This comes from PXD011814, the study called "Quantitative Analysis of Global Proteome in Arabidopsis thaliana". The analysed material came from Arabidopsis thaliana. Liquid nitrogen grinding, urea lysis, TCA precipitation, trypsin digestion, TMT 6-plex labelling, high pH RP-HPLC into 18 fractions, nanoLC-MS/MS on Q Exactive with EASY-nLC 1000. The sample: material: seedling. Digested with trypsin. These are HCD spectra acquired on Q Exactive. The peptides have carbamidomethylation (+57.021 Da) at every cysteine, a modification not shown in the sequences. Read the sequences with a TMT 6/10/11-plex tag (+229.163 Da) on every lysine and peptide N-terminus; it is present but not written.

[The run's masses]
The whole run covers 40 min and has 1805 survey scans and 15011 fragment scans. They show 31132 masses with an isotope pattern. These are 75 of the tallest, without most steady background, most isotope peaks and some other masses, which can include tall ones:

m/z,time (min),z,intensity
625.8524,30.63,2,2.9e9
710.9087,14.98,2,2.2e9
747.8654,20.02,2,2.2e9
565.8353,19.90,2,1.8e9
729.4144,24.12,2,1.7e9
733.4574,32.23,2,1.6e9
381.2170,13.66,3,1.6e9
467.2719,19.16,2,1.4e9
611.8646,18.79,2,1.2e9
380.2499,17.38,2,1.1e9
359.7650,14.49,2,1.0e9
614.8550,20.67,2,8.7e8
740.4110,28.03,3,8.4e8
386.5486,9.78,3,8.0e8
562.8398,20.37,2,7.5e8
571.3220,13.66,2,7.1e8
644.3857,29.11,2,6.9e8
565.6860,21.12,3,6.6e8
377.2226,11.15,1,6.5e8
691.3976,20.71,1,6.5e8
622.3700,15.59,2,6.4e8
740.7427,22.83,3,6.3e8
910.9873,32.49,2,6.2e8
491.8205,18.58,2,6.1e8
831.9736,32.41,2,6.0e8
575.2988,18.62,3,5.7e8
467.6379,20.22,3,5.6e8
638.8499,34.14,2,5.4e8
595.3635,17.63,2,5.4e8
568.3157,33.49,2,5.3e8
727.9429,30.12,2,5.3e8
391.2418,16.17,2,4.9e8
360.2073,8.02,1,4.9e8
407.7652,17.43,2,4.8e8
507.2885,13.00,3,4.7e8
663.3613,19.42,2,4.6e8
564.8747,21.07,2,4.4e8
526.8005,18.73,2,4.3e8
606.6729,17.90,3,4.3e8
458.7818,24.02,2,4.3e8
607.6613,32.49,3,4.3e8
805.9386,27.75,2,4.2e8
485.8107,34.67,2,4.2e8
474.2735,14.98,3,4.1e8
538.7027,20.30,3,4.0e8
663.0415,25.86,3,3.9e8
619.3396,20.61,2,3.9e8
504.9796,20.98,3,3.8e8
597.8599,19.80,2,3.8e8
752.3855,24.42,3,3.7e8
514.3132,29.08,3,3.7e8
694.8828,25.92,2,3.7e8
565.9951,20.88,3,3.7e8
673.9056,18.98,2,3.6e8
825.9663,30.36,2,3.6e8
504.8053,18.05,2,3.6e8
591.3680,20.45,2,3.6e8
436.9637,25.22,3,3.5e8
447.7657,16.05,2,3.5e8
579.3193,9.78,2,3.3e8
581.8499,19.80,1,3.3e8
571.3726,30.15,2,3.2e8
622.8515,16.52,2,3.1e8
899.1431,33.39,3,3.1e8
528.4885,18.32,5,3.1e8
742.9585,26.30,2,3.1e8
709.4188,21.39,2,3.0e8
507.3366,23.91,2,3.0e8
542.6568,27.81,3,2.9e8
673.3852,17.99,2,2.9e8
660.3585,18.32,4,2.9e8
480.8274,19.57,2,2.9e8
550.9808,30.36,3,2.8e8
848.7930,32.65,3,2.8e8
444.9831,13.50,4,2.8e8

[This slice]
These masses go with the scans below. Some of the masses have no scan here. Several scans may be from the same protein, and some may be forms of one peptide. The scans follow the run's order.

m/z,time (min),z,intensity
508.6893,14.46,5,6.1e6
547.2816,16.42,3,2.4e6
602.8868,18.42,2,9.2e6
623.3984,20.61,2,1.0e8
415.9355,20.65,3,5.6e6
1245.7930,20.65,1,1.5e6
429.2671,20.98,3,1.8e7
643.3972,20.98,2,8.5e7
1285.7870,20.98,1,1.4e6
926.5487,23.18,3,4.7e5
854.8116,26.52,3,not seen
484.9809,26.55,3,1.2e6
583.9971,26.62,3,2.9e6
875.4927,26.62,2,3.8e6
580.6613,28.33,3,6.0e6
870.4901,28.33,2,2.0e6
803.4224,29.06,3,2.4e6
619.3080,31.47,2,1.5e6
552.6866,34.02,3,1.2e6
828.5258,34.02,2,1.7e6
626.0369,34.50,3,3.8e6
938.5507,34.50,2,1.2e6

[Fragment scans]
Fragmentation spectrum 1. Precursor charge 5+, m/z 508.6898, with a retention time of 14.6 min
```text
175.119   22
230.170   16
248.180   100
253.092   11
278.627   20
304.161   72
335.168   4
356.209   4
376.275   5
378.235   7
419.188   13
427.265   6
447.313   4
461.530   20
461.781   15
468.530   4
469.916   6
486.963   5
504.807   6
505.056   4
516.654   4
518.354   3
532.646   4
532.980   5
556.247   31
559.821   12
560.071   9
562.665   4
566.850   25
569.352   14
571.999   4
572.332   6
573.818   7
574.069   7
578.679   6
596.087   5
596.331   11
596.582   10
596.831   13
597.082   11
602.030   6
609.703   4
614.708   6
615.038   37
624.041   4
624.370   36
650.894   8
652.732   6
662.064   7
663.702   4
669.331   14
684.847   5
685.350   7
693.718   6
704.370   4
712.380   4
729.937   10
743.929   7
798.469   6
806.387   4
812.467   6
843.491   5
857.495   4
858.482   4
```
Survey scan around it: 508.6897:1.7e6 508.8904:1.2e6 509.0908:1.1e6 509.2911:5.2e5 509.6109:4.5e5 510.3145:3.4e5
Fragment ions: none
Candidate peptides: unassigned

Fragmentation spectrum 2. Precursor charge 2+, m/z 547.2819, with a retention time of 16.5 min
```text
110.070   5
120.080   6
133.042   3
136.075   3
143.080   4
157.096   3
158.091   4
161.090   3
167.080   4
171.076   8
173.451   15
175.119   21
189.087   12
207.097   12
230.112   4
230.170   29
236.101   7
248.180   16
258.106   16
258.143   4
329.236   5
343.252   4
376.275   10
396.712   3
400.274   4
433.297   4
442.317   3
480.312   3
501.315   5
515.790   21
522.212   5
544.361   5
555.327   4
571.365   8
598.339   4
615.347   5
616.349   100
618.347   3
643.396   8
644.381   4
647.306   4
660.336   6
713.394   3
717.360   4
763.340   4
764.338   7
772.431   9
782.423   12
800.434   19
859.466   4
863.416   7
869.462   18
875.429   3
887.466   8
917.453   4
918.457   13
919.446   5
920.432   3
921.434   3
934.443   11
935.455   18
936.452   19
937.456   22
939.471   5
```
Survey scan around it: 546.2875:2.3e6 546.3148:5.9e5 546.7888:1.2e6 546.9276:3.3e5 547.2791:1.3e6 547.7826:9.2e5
Fragment ions: 207.10 [y2 +TS] | 343.25 [b1 +I] | 400.27 [b2 +G] | 501.32 [b3 +T] | 616.35 [b4 +D] | 713.39 [b5 +P] | 800.43 [b6 +S] | 887.47 [b7 +S] | 189.09 [y2-H2O] | 598.34 [b4-H2O] | 782.42 [b6-H2O] | 869.46 [b7-H2O] | 859.47 [a7] | 230.17 [whole tag]
Candidate peptides:
1. IGTDPSSTS - 0.90
From: At1g16790 (At1g16790, Q6NQG3)

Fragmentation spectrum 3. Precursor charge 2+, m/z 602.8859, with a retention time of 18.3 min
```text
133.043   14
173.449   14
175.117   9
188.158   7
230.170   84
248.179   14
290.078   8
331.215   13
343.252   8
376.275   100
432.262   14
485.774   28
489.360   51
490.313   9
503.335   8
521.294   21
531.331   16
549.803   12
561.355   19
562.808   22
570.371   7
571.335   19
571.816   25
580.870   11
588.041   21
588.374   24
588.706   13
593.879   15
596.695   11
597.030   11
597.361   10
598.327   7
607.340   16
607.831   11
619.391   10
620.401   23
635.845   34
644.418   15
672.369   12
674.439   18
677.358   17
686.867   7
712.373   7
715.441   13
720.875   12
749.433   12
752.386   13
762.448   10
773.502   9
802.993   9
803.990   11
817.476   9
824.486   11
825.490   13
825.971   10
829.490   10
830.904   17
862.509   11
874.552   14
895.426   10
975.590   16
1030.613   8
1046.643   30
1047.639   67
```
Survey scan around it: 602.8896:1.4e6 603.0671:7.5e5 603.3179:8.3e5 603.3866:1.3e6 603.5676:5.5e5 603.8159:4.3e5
Fragment ions: 376.28 [y1 +K] | 490.31 [y2 +N] | 561.36 [y3 +A] | 674.44 [y4 +L] | 773.50 [y5 +V] | 874.55 [y6 +T] | 331.22 [b1 +T] | 432.26 [b2 +T] | 531.33 [b3 +V] | 644.42 [b4 +L] | 715.44 [b5 +A] | 829.49 [b6 +N] | 503.34 [a3] | 593.88 [precursor-H2O++] | 230.17 [whole tag]
Candidate peptides:
1. TTVLANK - 0.99
From: Branched-chain-amino-acid aminotransferase 5, chloroplastic (BCAT5, Q9FYA6)

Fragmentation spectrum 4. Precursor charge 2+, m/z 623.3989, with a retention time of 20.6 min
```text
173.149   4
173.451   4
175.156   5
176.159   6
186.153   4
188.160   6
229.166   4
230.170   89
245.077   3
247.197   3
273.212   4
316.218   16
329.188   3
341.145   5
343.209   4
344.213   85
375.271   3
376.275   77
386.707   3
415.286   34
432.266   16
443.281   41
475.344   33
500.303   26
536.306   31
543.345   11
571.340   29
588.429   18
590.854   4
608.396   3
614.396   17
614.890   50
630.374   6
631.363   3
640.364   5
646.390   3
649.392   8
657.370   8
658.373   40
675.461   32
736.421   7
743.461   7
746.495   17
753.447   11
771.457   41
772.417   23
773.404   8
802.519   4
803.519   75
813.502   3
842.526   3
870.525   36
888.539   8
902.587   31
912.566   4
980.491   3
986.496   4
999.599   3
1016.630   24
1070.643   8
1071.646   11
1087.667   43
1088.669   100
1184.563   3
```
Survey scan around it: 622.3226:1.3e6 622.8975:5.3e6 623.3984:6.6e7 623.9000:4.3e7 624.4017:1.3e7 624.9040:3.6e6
Fragment ions: 376.28 [y1 +K] | 475.34 [y2 +V] | 588.43 [y3 +L] | 675.46 [y4 +S] | 746.50 [y5 +A] | 803.52 [y6 +G] | 902.59 [y7 +V] | 344.21 [b1 +N] | 443.28 [b2 +V] | 500.30 [b3 +G] | 571.34 [b4 +A] | 658.37 [b5 +S] | 771.46 [b6 +L] | 870.53 [b7 +V] | 640.36 [b5-H2O] | 753.45 [b6-H2O] | 316.22 [a1] | 415.29 [a2] | 543.35 [a4] | 630.37 [a5] | 743.46 [a6] | 842.53 [a7] | 614.40 [precursor-H2O++] | 614.89 [precursor-NH3++] | 230.17 [whole tag]
Candidate peptides:
1. NVGASLVK - 0.99
From: Chaperonin CPN60, mitochondrial (CPN60, P29197) (or a close relative)

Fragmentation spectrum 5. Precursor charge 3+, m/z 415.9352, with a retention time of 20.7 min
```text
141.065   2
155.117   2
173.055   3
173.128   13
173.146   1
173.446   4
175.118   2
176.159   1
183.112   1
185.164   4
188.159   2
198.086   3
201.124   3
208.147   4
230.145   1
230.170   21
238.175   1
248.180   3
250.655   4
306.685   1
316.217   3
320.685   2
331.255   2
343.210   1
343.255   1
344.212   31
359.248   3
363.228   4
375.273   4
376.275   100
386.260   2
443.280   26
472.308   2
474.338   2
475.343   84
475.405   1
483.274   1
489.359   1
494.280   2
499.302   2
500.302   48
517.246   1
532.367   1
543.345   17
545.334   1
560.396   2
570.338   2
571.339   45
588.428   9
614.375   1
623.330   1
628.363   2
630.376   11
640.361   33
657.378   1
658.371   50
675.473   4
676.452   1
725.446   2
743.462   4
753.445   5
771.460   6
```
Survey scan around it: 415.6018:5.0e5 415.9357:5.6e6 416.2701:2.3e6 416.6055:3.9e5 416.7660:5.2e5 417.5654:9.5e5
The same neutral mass as scan 4, in a different charge state and at about the same time. Shared peaks include scan 4's b2, b3, b4, b5, b6, y1, y2 and y3.
Fragment ions: 376.28 [y1 +K] | 475.34 [y2 +V] | 238.18 [y2++] | 588.43 [y3 +L] | 344.21 [b1 +N] | 443.28 [b2 +V] | 500.30 [b3 +G] | 571.34 [b4 +A] | 658.37 [b5 +S] | 771.46 [b6 +L] | 359.25 [y1-NH3] | 483.27 [b3-NH3] | 640.36 [b5-H2O] | 753.45 [b6-H2O] | 316.22 [a1] | 472.31 [a3] | 543.35 [a4] | 630.38 [a5] | 743.46 [a6] | 173.13 [internal-SL-CO] | 183.11 [internal-SL-H2O] | 201.12 [internal-SL] | 230.17 [whole tag]
Candidate peptides:
1. NVGASLVK - 0.99
From: Chaperonin CPN60, mitochondrial (CPN60, P29197) (or a close relative)

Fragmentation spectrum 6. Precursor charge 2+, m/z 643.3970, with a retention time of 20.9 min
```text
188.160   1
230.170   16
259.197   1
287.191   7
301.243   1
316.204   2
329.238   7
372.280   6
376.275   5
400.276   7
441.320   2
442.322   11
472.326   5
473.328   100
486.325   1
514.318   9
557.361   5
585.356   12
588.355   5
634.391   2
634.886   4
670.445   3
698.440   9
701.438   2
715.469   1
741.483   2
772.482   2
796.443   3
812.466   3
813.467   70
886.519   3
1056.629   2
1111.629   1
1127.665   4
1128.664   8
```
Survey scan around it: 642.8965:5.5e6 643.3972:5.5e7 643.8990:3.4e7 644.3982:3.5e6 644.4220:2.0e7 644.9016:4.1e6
Fragment ions: 376.28 [y1 +K] | 473.33 [y2 +P] | 588.36 [y3 +D] | 701.44 [y4 +I] | 772.48 [y5 +A] | 886.52 [y6 +N] | 287.19 [b1 +G] | 400.28 [b2 +I] | 514.32 [b3 +N] | 585.36 [b4 +A] | 698.44 [b5 +I] | 813.47 [b6 +D] | 796.44 [b6-NH3] | 259.20 [a1] | 372.28 [a2] | 486.33 [a3] | 557.36 [a4] | 670.45 [a5] | 634.39 [precursor-H2O++] | 634.89 [precursor-NH3++] | 230.17 [whole tag]
Candidate peptides:
1. GINAIDPK - 0.99
From: Large ribosomal subunit protein uL30y (RPL7B, P60040) (or a close relative)

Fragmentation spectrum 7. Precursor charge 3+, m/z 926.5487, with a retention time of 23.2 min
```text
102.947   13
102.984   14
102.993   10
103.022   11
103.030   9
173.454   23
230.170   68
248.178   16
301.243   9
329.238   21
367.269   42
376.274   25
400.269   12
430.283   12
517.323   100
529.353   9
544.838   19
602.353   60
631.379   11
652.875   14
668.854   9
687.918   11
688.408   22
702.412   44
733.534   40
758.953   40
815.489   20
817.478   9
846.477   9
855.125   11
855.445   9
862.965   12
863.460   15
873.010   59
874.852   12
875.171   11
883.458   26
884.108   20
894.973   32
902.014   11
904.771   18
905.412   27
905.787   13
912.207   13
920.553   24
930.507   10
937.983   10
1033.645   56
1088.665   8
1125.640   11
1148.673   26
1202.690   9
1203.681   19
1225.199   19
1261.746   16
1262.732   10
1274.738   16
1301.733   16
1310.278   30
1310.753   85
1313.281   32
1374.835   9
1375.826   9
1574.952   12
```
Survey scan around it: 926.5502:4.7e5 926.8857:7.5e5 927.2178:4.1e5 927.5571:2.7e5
Fragment ions: 376.27 [y1 +K] | 733.53 [y2 +K] | 367.27 [y2++] | 1033.65 [y6] | 517.32 [y6++] | 1148.67 [y7 +D] | 1261.75 [y8 +L] | 631.38 [y8++] | 1374.84 [y9 +I] | 687.92 [y9++] | 1574.95 [y11 +TV] | 1225.20 [y17++] | 329.24 [b1 +V] | 430.28 [b2 +T] | 529.35 [b3 +V] | 1088.67 [b6 +SKD] | 544.84 [b6++] | 1203.68 [b7 +D] | 602.35 [b7++] | 652.88 [b8++ +T] | 702.41 [b9++ +V] | 758.95 [b10++ +I] | 815.49 [b11++ +L] | 873.01 [b12++ +D] | 301.24 [a1] | 920.55 [precursor-H2O+++] | 230.17 [whole tag]
Candidate peptides:
1. VTVSKDDTVILDGAGDKK - 0.99
From: Chaperonin CPN60, mitochondrial (CPN60, P29197)

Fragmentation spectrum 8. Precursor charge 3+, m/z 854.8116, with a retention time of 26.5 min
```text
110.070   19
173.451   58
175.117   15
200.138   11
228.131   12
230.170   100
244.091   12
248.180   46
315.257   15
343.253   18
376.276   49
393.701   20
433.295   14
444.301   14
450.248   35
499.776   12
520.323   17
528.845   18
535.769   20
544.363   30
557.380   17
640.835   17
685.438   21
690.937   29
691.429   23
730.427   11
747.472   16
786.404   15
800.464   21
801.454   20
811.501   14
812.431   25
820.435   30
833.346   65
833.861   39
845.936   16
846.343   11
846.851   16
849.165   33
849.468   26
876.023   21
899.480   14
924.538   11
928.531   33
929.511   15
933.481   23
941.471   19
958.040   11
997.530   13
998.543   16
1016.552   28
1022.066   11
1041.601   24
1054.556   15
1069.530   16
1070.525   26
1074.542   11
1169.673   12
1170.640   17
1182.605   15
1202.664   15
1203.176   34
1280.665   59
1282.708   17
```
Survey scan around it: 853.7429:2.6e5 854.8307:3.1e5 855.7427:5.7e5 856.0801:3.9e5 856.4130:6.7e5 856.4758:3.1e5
Fragment ions: 175.12 [y1 +R] | 933.48 [y8] | 1070.53 [y9 +H] | 535.77 [y9++] | 1280.67 [y11 +PI] | 640.84 [y11++] | 444.30 [b2 +TL] | 557.38 [b3 +I] | 685.44 [b4 +Q] | 800.46 [b5 +D] | 928.53 [b6 +Q] | 1041.60 [b7 +L] | 1169.67 [b8 +Q] | 110.07 [imm. H] | 230.17 [whole tag]
Candidate peptides:
1. TLIQDQLQIPIHNQTLSTNR - 0.98
From: NPL4-like protein 1 (At3g63000, Q9LYC2)

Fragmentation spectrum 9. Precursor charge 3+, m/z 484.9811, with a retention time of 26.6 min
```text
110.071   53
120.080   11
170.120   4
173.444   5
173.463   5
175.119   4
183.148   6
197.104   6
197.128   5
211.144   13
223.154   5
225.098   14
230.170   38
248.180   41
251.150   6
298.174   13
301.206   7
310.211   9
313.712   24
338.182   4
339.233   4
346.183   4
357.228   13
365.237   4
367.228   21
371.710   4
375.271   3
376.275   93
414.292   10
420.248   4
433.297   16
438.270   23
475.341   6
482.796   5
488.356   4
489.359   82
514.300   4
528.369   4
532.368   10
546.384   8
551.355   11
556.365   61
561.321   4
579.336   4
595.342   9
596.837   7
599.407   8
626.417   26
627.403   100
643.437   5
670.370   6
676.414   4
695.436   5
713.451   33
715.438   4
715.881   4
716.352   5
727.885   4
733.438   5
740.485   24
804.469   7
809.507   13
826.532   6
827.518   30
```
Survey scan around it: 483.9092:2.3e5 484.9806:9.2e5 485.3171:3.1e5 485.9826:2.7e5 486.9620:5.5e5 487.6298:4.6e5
Fragment ions: 376.28 [y1 +K] | 489.36 [y2 +L] | 626.42 [y3 +H] | 313.71 [y3++] | 713.45 [y4 +S] | 357.23 [y4++] | 826.53 [y5 +I] | 301.21 [b1 +A] | 414.29 [b2 +I] | 556.37 [b4 +AA] | 627.40 [b5 +A] | 740.49 [b6 +I] | 827.52 [b7 +S] | 482.80 [b8++ +H] | 695.44 [y4-H2O] | 809.51 [b7-H2O] | 528.37 [a4] | 599.41 [a5] | 197.10 [internal-SH-CO] | 223.15 [internal-HL-CO] | 225.10 [internal-SH] | 251.15 [internal-HL] | 338.18 [internal-ISH] | 110.07 [imm. H] | 230.17 [whole tag]
Candidate peptides:
1. AIAAAISHLK - 0.99
From: E3 UFM1-protein ligase 1 homolog (At3g46220, Q9LX73)

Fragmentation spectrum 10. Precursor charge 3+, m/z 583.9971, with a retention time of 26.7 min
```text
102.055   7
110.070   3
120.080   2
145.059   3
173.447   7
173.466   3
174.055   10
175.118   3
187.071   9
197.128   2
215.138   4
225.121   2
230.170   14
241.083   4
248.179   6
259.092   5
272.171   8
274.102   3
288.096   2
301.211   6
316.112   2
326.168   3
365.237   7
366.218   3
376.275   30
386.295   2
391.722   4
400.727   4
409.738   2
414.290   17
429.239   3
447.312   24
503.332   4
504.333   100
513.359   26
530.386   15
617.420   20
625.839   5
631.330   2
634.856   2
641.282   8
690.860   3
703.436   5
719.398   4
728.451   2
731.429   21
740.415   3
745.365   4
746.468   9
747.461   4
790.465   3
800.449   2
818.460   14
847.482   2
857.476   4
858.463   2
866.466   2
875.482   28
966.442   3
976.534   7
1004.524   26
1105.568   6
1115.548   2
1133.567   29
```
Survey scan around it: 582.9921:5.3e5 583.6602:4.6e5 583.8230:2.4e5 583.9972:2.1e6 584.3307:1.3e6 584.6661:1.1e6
Fragment ions: 376.28 [y1 +K] | 447.31 [y2 +A] | 504.33 [y3 +G] | 617.42 [y4 +L] | 414.29 [b2 +AI] | 513.36 [b3 +V] | 731.43 [b4 +W[Dioxidation]] | 818.46 [b5 +S] | 875.48 [b6 +G] | 1004.52 [b7 +E] | 1133.57 [b8 +E] | 728.45 [y5-H2O] | 800.45 [b5-H2O] | 857.48 [b6-H2O] | 1115.55 [b8-H2O] | 386.30 [a2] | 703.44 [a4] | 790.47 [a5] | 847.48 [a6] | 976.53 [a7] | 1105.57 [a8] | 145.06 [internal-SG] | 187.07 [internal-GE] | 241.08 [internal-EE-H2O] | 259.09 [internal-EE] | 274.10 [internal-SGE] | 316.11 [internal-GEE] | 102.06 [imm. E] | 230.17 [whole tag]
Candidate peptides:
1. AIVW[Dioxidation]SGEELGAK - 0.90
From: Elongation factor G, chloroplastic (CPEFG, Q9SI75)

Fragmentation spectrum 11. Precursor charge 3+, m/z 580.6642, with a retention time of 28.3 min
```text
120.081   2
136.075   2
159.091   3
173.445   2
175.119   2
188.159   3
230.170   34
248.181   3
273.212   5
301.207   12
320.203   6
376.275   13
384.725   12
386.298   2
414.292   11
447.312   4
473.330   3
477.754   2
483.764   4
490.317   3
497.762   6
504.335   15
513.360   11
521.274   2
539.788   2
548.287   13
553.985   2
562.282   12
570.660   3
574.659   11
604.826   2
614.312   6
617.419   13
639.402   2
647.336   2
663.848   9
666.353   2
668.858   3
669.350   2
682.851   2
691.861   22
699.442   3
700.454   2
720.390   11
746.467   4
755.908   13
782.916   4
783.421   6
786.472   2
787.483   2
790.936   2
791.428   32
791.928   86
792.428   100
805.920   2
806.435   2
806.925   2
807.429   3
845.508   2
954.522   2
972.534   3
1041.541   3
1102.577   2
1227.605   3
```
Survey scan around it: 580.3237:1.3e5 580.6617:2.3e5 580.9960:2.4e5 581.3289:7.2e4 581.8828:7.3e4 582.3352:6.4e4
Relative to scan 10, the neutral mass is about 10.00 Da lighter. The peaks in common include that scan's b2, b3, y1, y2, y3 and y4.
Fragment ions: 376.28 [y1 +K] | 447.31 [y2 +A] | 504.34 [y3 +G] | 617.42 [y4 +L] | 384.73 [y5++ +E[Cation:Na]] | 477.75 [y7++ +GE] | 1041.54 [y8 +S] | 521.27 [y8++] | 614.31 [y9++ +W] | 663.85 [y10++ +V] | 720.39 [y11++ +I] | 301.21 [b1 +A] | 414.29 [b2 +I] | 513.36 [b3 +V] | 699.44 [b4 +W] | 786.47 [b5 +S] | 972.53 [b7 +GE] | 273.21 [a1] | 386.30 [a2] | 574.66 [precursor-H2O+++] | 159.09 [imm. W] | 230.17 [whole tag]
Candidate peptides:
1. AIVWSGEELGAK plus a sodium ion in place of a proton (+21.982 Da), site not determined - 0.90
From: Elongation factor G, chloroplastic (CPEFG, Q9SI75)

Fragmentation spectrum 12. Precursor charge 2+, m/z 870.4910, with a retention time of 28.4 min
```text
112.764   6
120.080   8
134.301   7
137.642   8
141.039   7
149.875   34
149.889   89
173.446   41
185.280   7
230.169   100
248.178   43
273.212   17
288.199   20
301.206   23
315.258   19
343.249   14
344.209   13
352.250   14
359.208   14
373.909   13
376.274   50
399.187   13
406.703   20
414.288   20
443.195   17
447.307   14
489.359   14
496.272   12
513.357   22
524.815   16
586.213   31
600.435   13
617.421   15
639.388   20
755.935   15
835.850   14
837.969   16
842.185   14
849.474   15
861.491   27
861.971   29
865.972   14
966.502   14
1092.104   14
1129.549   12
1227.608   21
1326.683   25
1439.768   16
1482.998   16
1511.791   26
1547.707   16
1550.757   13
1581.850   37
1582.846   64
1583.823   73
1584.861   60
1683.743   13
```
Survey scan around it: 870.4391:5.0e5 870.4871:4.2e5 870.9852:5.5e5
The same neutral mass as scan 11, in a different charge state and at about the same time. A modification may sit on another residue here, which would move the fragments between the two sites. The peaks in common include scan 11's b1, b2, b3, y1, y2 and y4.
Fragment ions: 376.27 [y1 +K] | 447.31 [y2 +A] | 617.42 [y4 +LG] | 1227.61 [y9] | 1326.68 [y10 +V] | 1439.77 [y11 +I] | 301.21 [b1 +A] | 414.29 [b2 +I] | 513.36 [b3 +V] | 273.21 [a1] | 861.49 [precursor-H2O++] | 861.97 [precursor-NH3++] | 230.17 [whole tag]
Candidate peptides:
1. AIVWSGEELGAK plus a sodium ion in place of a proton (+21.982 Da), site not determined - 0.90
From: Elongation factor G, chloroplastic (CPEFG, Q9SI75)

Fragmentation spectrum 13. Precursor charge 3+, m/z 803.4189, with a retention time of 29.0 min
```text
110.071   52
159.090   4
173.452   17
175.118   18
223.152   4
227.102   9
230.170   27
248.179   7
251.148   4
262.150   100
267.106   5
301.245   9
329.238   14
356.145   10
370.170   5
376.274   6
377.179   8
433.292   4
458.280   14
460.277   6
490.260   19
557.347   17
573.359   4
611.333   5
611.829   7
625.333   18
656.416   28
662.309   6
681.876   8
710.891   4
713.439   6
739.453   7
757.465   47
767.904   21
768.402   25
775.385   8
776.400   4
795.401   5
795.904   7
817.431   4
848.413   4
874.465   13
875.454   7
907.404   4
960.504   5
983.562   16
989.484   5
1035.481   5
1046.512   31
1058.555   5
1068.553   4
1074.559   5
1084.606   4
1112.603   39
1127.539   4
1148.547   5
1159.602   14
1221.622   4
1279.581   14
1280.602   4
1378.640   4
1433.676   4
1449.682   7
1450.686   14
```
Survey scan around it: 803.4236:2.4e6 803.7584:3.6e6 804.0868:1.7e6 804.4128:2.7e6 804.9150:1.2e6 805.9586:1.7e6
Fragment ions: 175.12 [y1 +R] | 262.15 [y2 +S] | 377.18 [y3 +N[Deamidated]] | 490.26 [y4 +L] | 662.31 [y6 +GD] | 775.39 [y7 +I] | 874.47 [y8 +V] | 989.48 [y9 +D] | 1046.51 [y10 +G] | 1159.60 [y11 +L] | 329.24 [b1 +V] | 458.28 [b2 +E] | 557.35 [b3 +V] | 656.42 [b4 +V] | 757.47 [b5 +T] | 983.56 [b7 +PE] | 1112.60 [b8 +E] | 625.33 [b9++ +H] | 681.88 [b10++ +L] | 767.90 [b12++ +GD] | 817.43 [b13++ +V] | 739.45 [b5-H2O] | 301.25 [a1] | 1084.61 [a8] | 227.10 [internal-PE] | 251.15 [internal-HL] | 267.11 [internal-EH] | 356.15 [internal-PEE] | 110.07 [imm. H] | 230.17 [whole tag] | 768.40 [b12++ 13C]
Candidate peptides:
1. VEVVTPEEHLGDVIGDLN[Deamidated]SR - 0.99
From: Elongation factor G, chloroplastic (CPEFG, Q9SI75)

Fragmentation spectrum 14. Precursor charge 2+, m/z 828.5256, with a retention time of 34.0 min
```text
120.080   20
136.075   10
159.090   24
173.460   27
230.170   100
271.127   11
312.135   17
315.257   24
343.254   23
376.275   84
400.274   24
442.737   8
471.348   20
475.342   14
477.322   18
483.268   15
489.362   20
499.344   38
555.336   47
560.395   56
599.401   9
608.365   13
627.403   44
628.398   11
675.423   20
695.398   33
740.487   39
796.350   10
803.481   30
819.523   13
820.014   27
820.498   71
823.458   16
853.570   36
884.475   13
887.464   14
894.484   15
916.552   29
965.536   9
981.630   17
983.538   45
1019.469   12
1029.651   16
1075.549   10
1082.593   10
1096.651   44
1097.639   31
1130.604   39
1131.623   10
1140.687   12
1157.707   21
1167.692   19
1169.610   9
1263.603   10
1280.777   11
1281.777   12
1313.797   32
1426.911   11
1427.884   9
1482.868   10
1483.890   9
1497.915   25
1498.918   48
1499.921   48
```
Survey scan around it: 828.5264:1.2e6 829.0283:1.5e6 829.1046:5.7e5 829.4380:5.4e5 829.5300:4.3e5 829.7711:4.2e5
Fragment ions: 376.28 [y1 +K] | 489.36 [y2 +L] | 560.40 [y3 +A] | 675.42 [y4 +N[Deamidated]] | 803.48 [y5 +Q] | 1029.65 [y7 +II] | 1157.71 [y8 +Q] | 1313.80 [y10 +GV] | 343.25 [b1 +I] | 400.27 [b2 +G] | 499.34 [b3 +V] | 627.40 [b4 +Q] | 740.49 [b5 +I] | 853.57 [b6 +I] | 981.63 [b7 +Q] | 1096.65 [b8 +N[Deamidated]] | 1167.69 [b9 +A] | 1280.78 [b10 +L] | 1140.69 [y8-NH3] | 315.26 [a1] | 471.35 [a3] | 819.52 [precursor-H2O++] | 820.01 [precursor-NH3++] | 230.17 [whole tag] | 1281.78 [b10 13C]
Candidate peptides:
1. IGVQIIQN[Deamidated]ALK - 0.99
From: Chaperonin CPN60, mitochondrial (CPN60, P29197) (or a close relative)

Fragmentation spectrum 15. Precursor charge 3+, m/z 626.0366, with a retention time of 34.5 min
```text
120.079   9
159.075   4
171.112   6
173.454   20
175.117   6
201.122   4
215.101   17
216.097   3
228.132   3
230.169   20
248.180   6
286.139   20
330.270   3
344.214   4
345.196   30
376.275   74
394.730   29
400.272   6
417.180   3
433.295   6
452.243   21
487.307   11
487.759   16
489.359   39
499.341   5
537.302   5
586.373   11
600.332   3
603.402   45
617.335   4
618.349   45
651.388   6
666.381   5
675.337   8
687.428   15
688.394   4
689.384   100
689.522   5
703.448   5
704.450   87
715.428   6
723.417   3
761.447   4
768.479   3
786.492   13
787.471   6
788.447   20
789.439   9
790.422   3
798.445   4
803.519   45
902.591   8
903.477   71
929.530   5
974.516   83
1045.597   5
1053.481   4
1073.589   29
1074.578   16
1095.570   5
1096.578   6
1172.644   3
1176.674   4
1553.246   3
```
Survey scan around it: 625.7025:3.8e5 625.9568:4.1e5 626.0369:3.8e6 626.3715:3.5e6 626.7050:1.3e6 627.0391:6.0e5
Fragment ions: 376.28 [y1 +K] | 489.36 [y2 +L] | 603.40 [y3 +N] | 704.45 [y4 +T] | 803.52 [y5 +V] | 902.59 [y6 +V] | 400.27 [b2 +GI] | 487.31 [b3 +S] | 618.35 [b4 +M] | 689.38 [b5 +A] | 788.45 [b6 +V] | 903.48 [b7 +D] | 974.52 [b8 +A] | 1073.59 [b9 +V] | 1172.64 [b10 +V] | 586.37 [y3-NH3] | 687.43 [y4-NH3] | 344.21 [y4-NH3++] | 786.49 [y5-NH3] | 600.33 [b4-H2O] | 171.11 [internal-AV] | 201.12 [internal-IS] | 215.10 [internal-VD] | 216.10 [internal-TN] | 228.13 [internal-NL] | 286.14 [internal-AVD] | 417.18 [internal-MAVD] | 230.17 [whole tag]
Candidate peptides:
1. GISMAVDAVVTNLK - 0.99
From: Chaperonin CPN60, mitochondrial (CPN60, P29197)

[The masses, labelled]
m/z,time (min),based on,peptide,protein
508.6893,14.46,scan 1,unknown,-
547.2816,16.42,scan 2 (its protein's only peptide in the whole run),IGTDPSSTS,At1g16790 (Q6NQG3) (rests on one peptide)
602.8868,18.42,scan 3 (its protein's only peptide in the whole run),TTVLANK,BCAT5 (rests on one peptide)
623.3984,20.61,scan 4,NVGASLVK,CPN60 (or a close relative)
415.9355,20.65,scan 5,NVGASLVK,CPN60 (or a close relative)
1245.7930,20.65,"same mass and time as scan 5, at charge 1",NVGASLVK,CPN60 (or a close relative)
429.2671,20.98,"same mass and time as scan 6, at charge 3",GINAIDPK,RPL7B (or a close relative)
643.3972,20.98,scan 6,GINAIDPK,RPL7B (or a close relative)
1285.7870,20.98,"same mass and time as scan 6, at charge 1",GINAIDPK,RPL7B (or a close relative)
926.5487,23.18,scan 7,VTVSKDDTVILDGAGDKK,CPN60
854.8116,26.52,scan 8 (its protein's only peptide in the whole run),TLIQDQLQIPIHNQTLSTNR,At3g63000 (rests on one peptide)
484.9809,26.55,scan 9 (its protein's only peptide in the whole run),AIAAAISHLK,At3g46220 (rests on one peptide)
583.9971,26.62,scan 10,AIVW[Dioxidation]SGEELGAK,CPEFG
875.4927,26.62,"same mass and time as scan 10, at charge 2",AIVW[Dioxidation]SGEELGAK,CPEFG
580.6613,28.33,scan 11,"AIVWSGEELGAK plus a sodium ion in place of a proton (+21.982 Da), site not determined",CPEFG
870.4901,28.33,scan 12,"AIVWSGEELGAK and a sodium ion in place of a proton (+21.982 Da), position not fixed by the fragments",CPEFG
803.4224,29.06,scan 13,VEVVTPEEHLGDVIGDLN[Deamidated]SR,CPEFG
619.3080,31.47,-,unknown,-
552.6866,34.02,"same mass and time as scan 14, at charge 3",IGVQIIQN[Deamidated]ALK,CPN60 (or a close relative)
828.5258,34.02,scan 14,IGVQIIQN[Deamidated]ALK,CPN60 (or a close relative)
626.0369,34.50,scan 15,GISMAVDAVVTNLK,CPN60
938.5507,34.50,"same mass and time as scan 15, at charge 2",GISMAVDAVVTNLK,CPN60

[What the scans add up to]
- Scans 4, 5, 7, 14 and 15: 4 peptides of Chaperonin CPN60, mitochondrial (CPN60, P29197). These scans cover residues 98-105, 149-162, 353-370 and 468-478 of its 577 residues. 2 of the peptides could also come from a close relative.
- Scans 10, 11, 12 and 13: 2 peptides of Elongation factor G, chloroplastic (CPEFG, Q9SI75). These scans cover residues 269-280 and 694-713 of its 783 residues.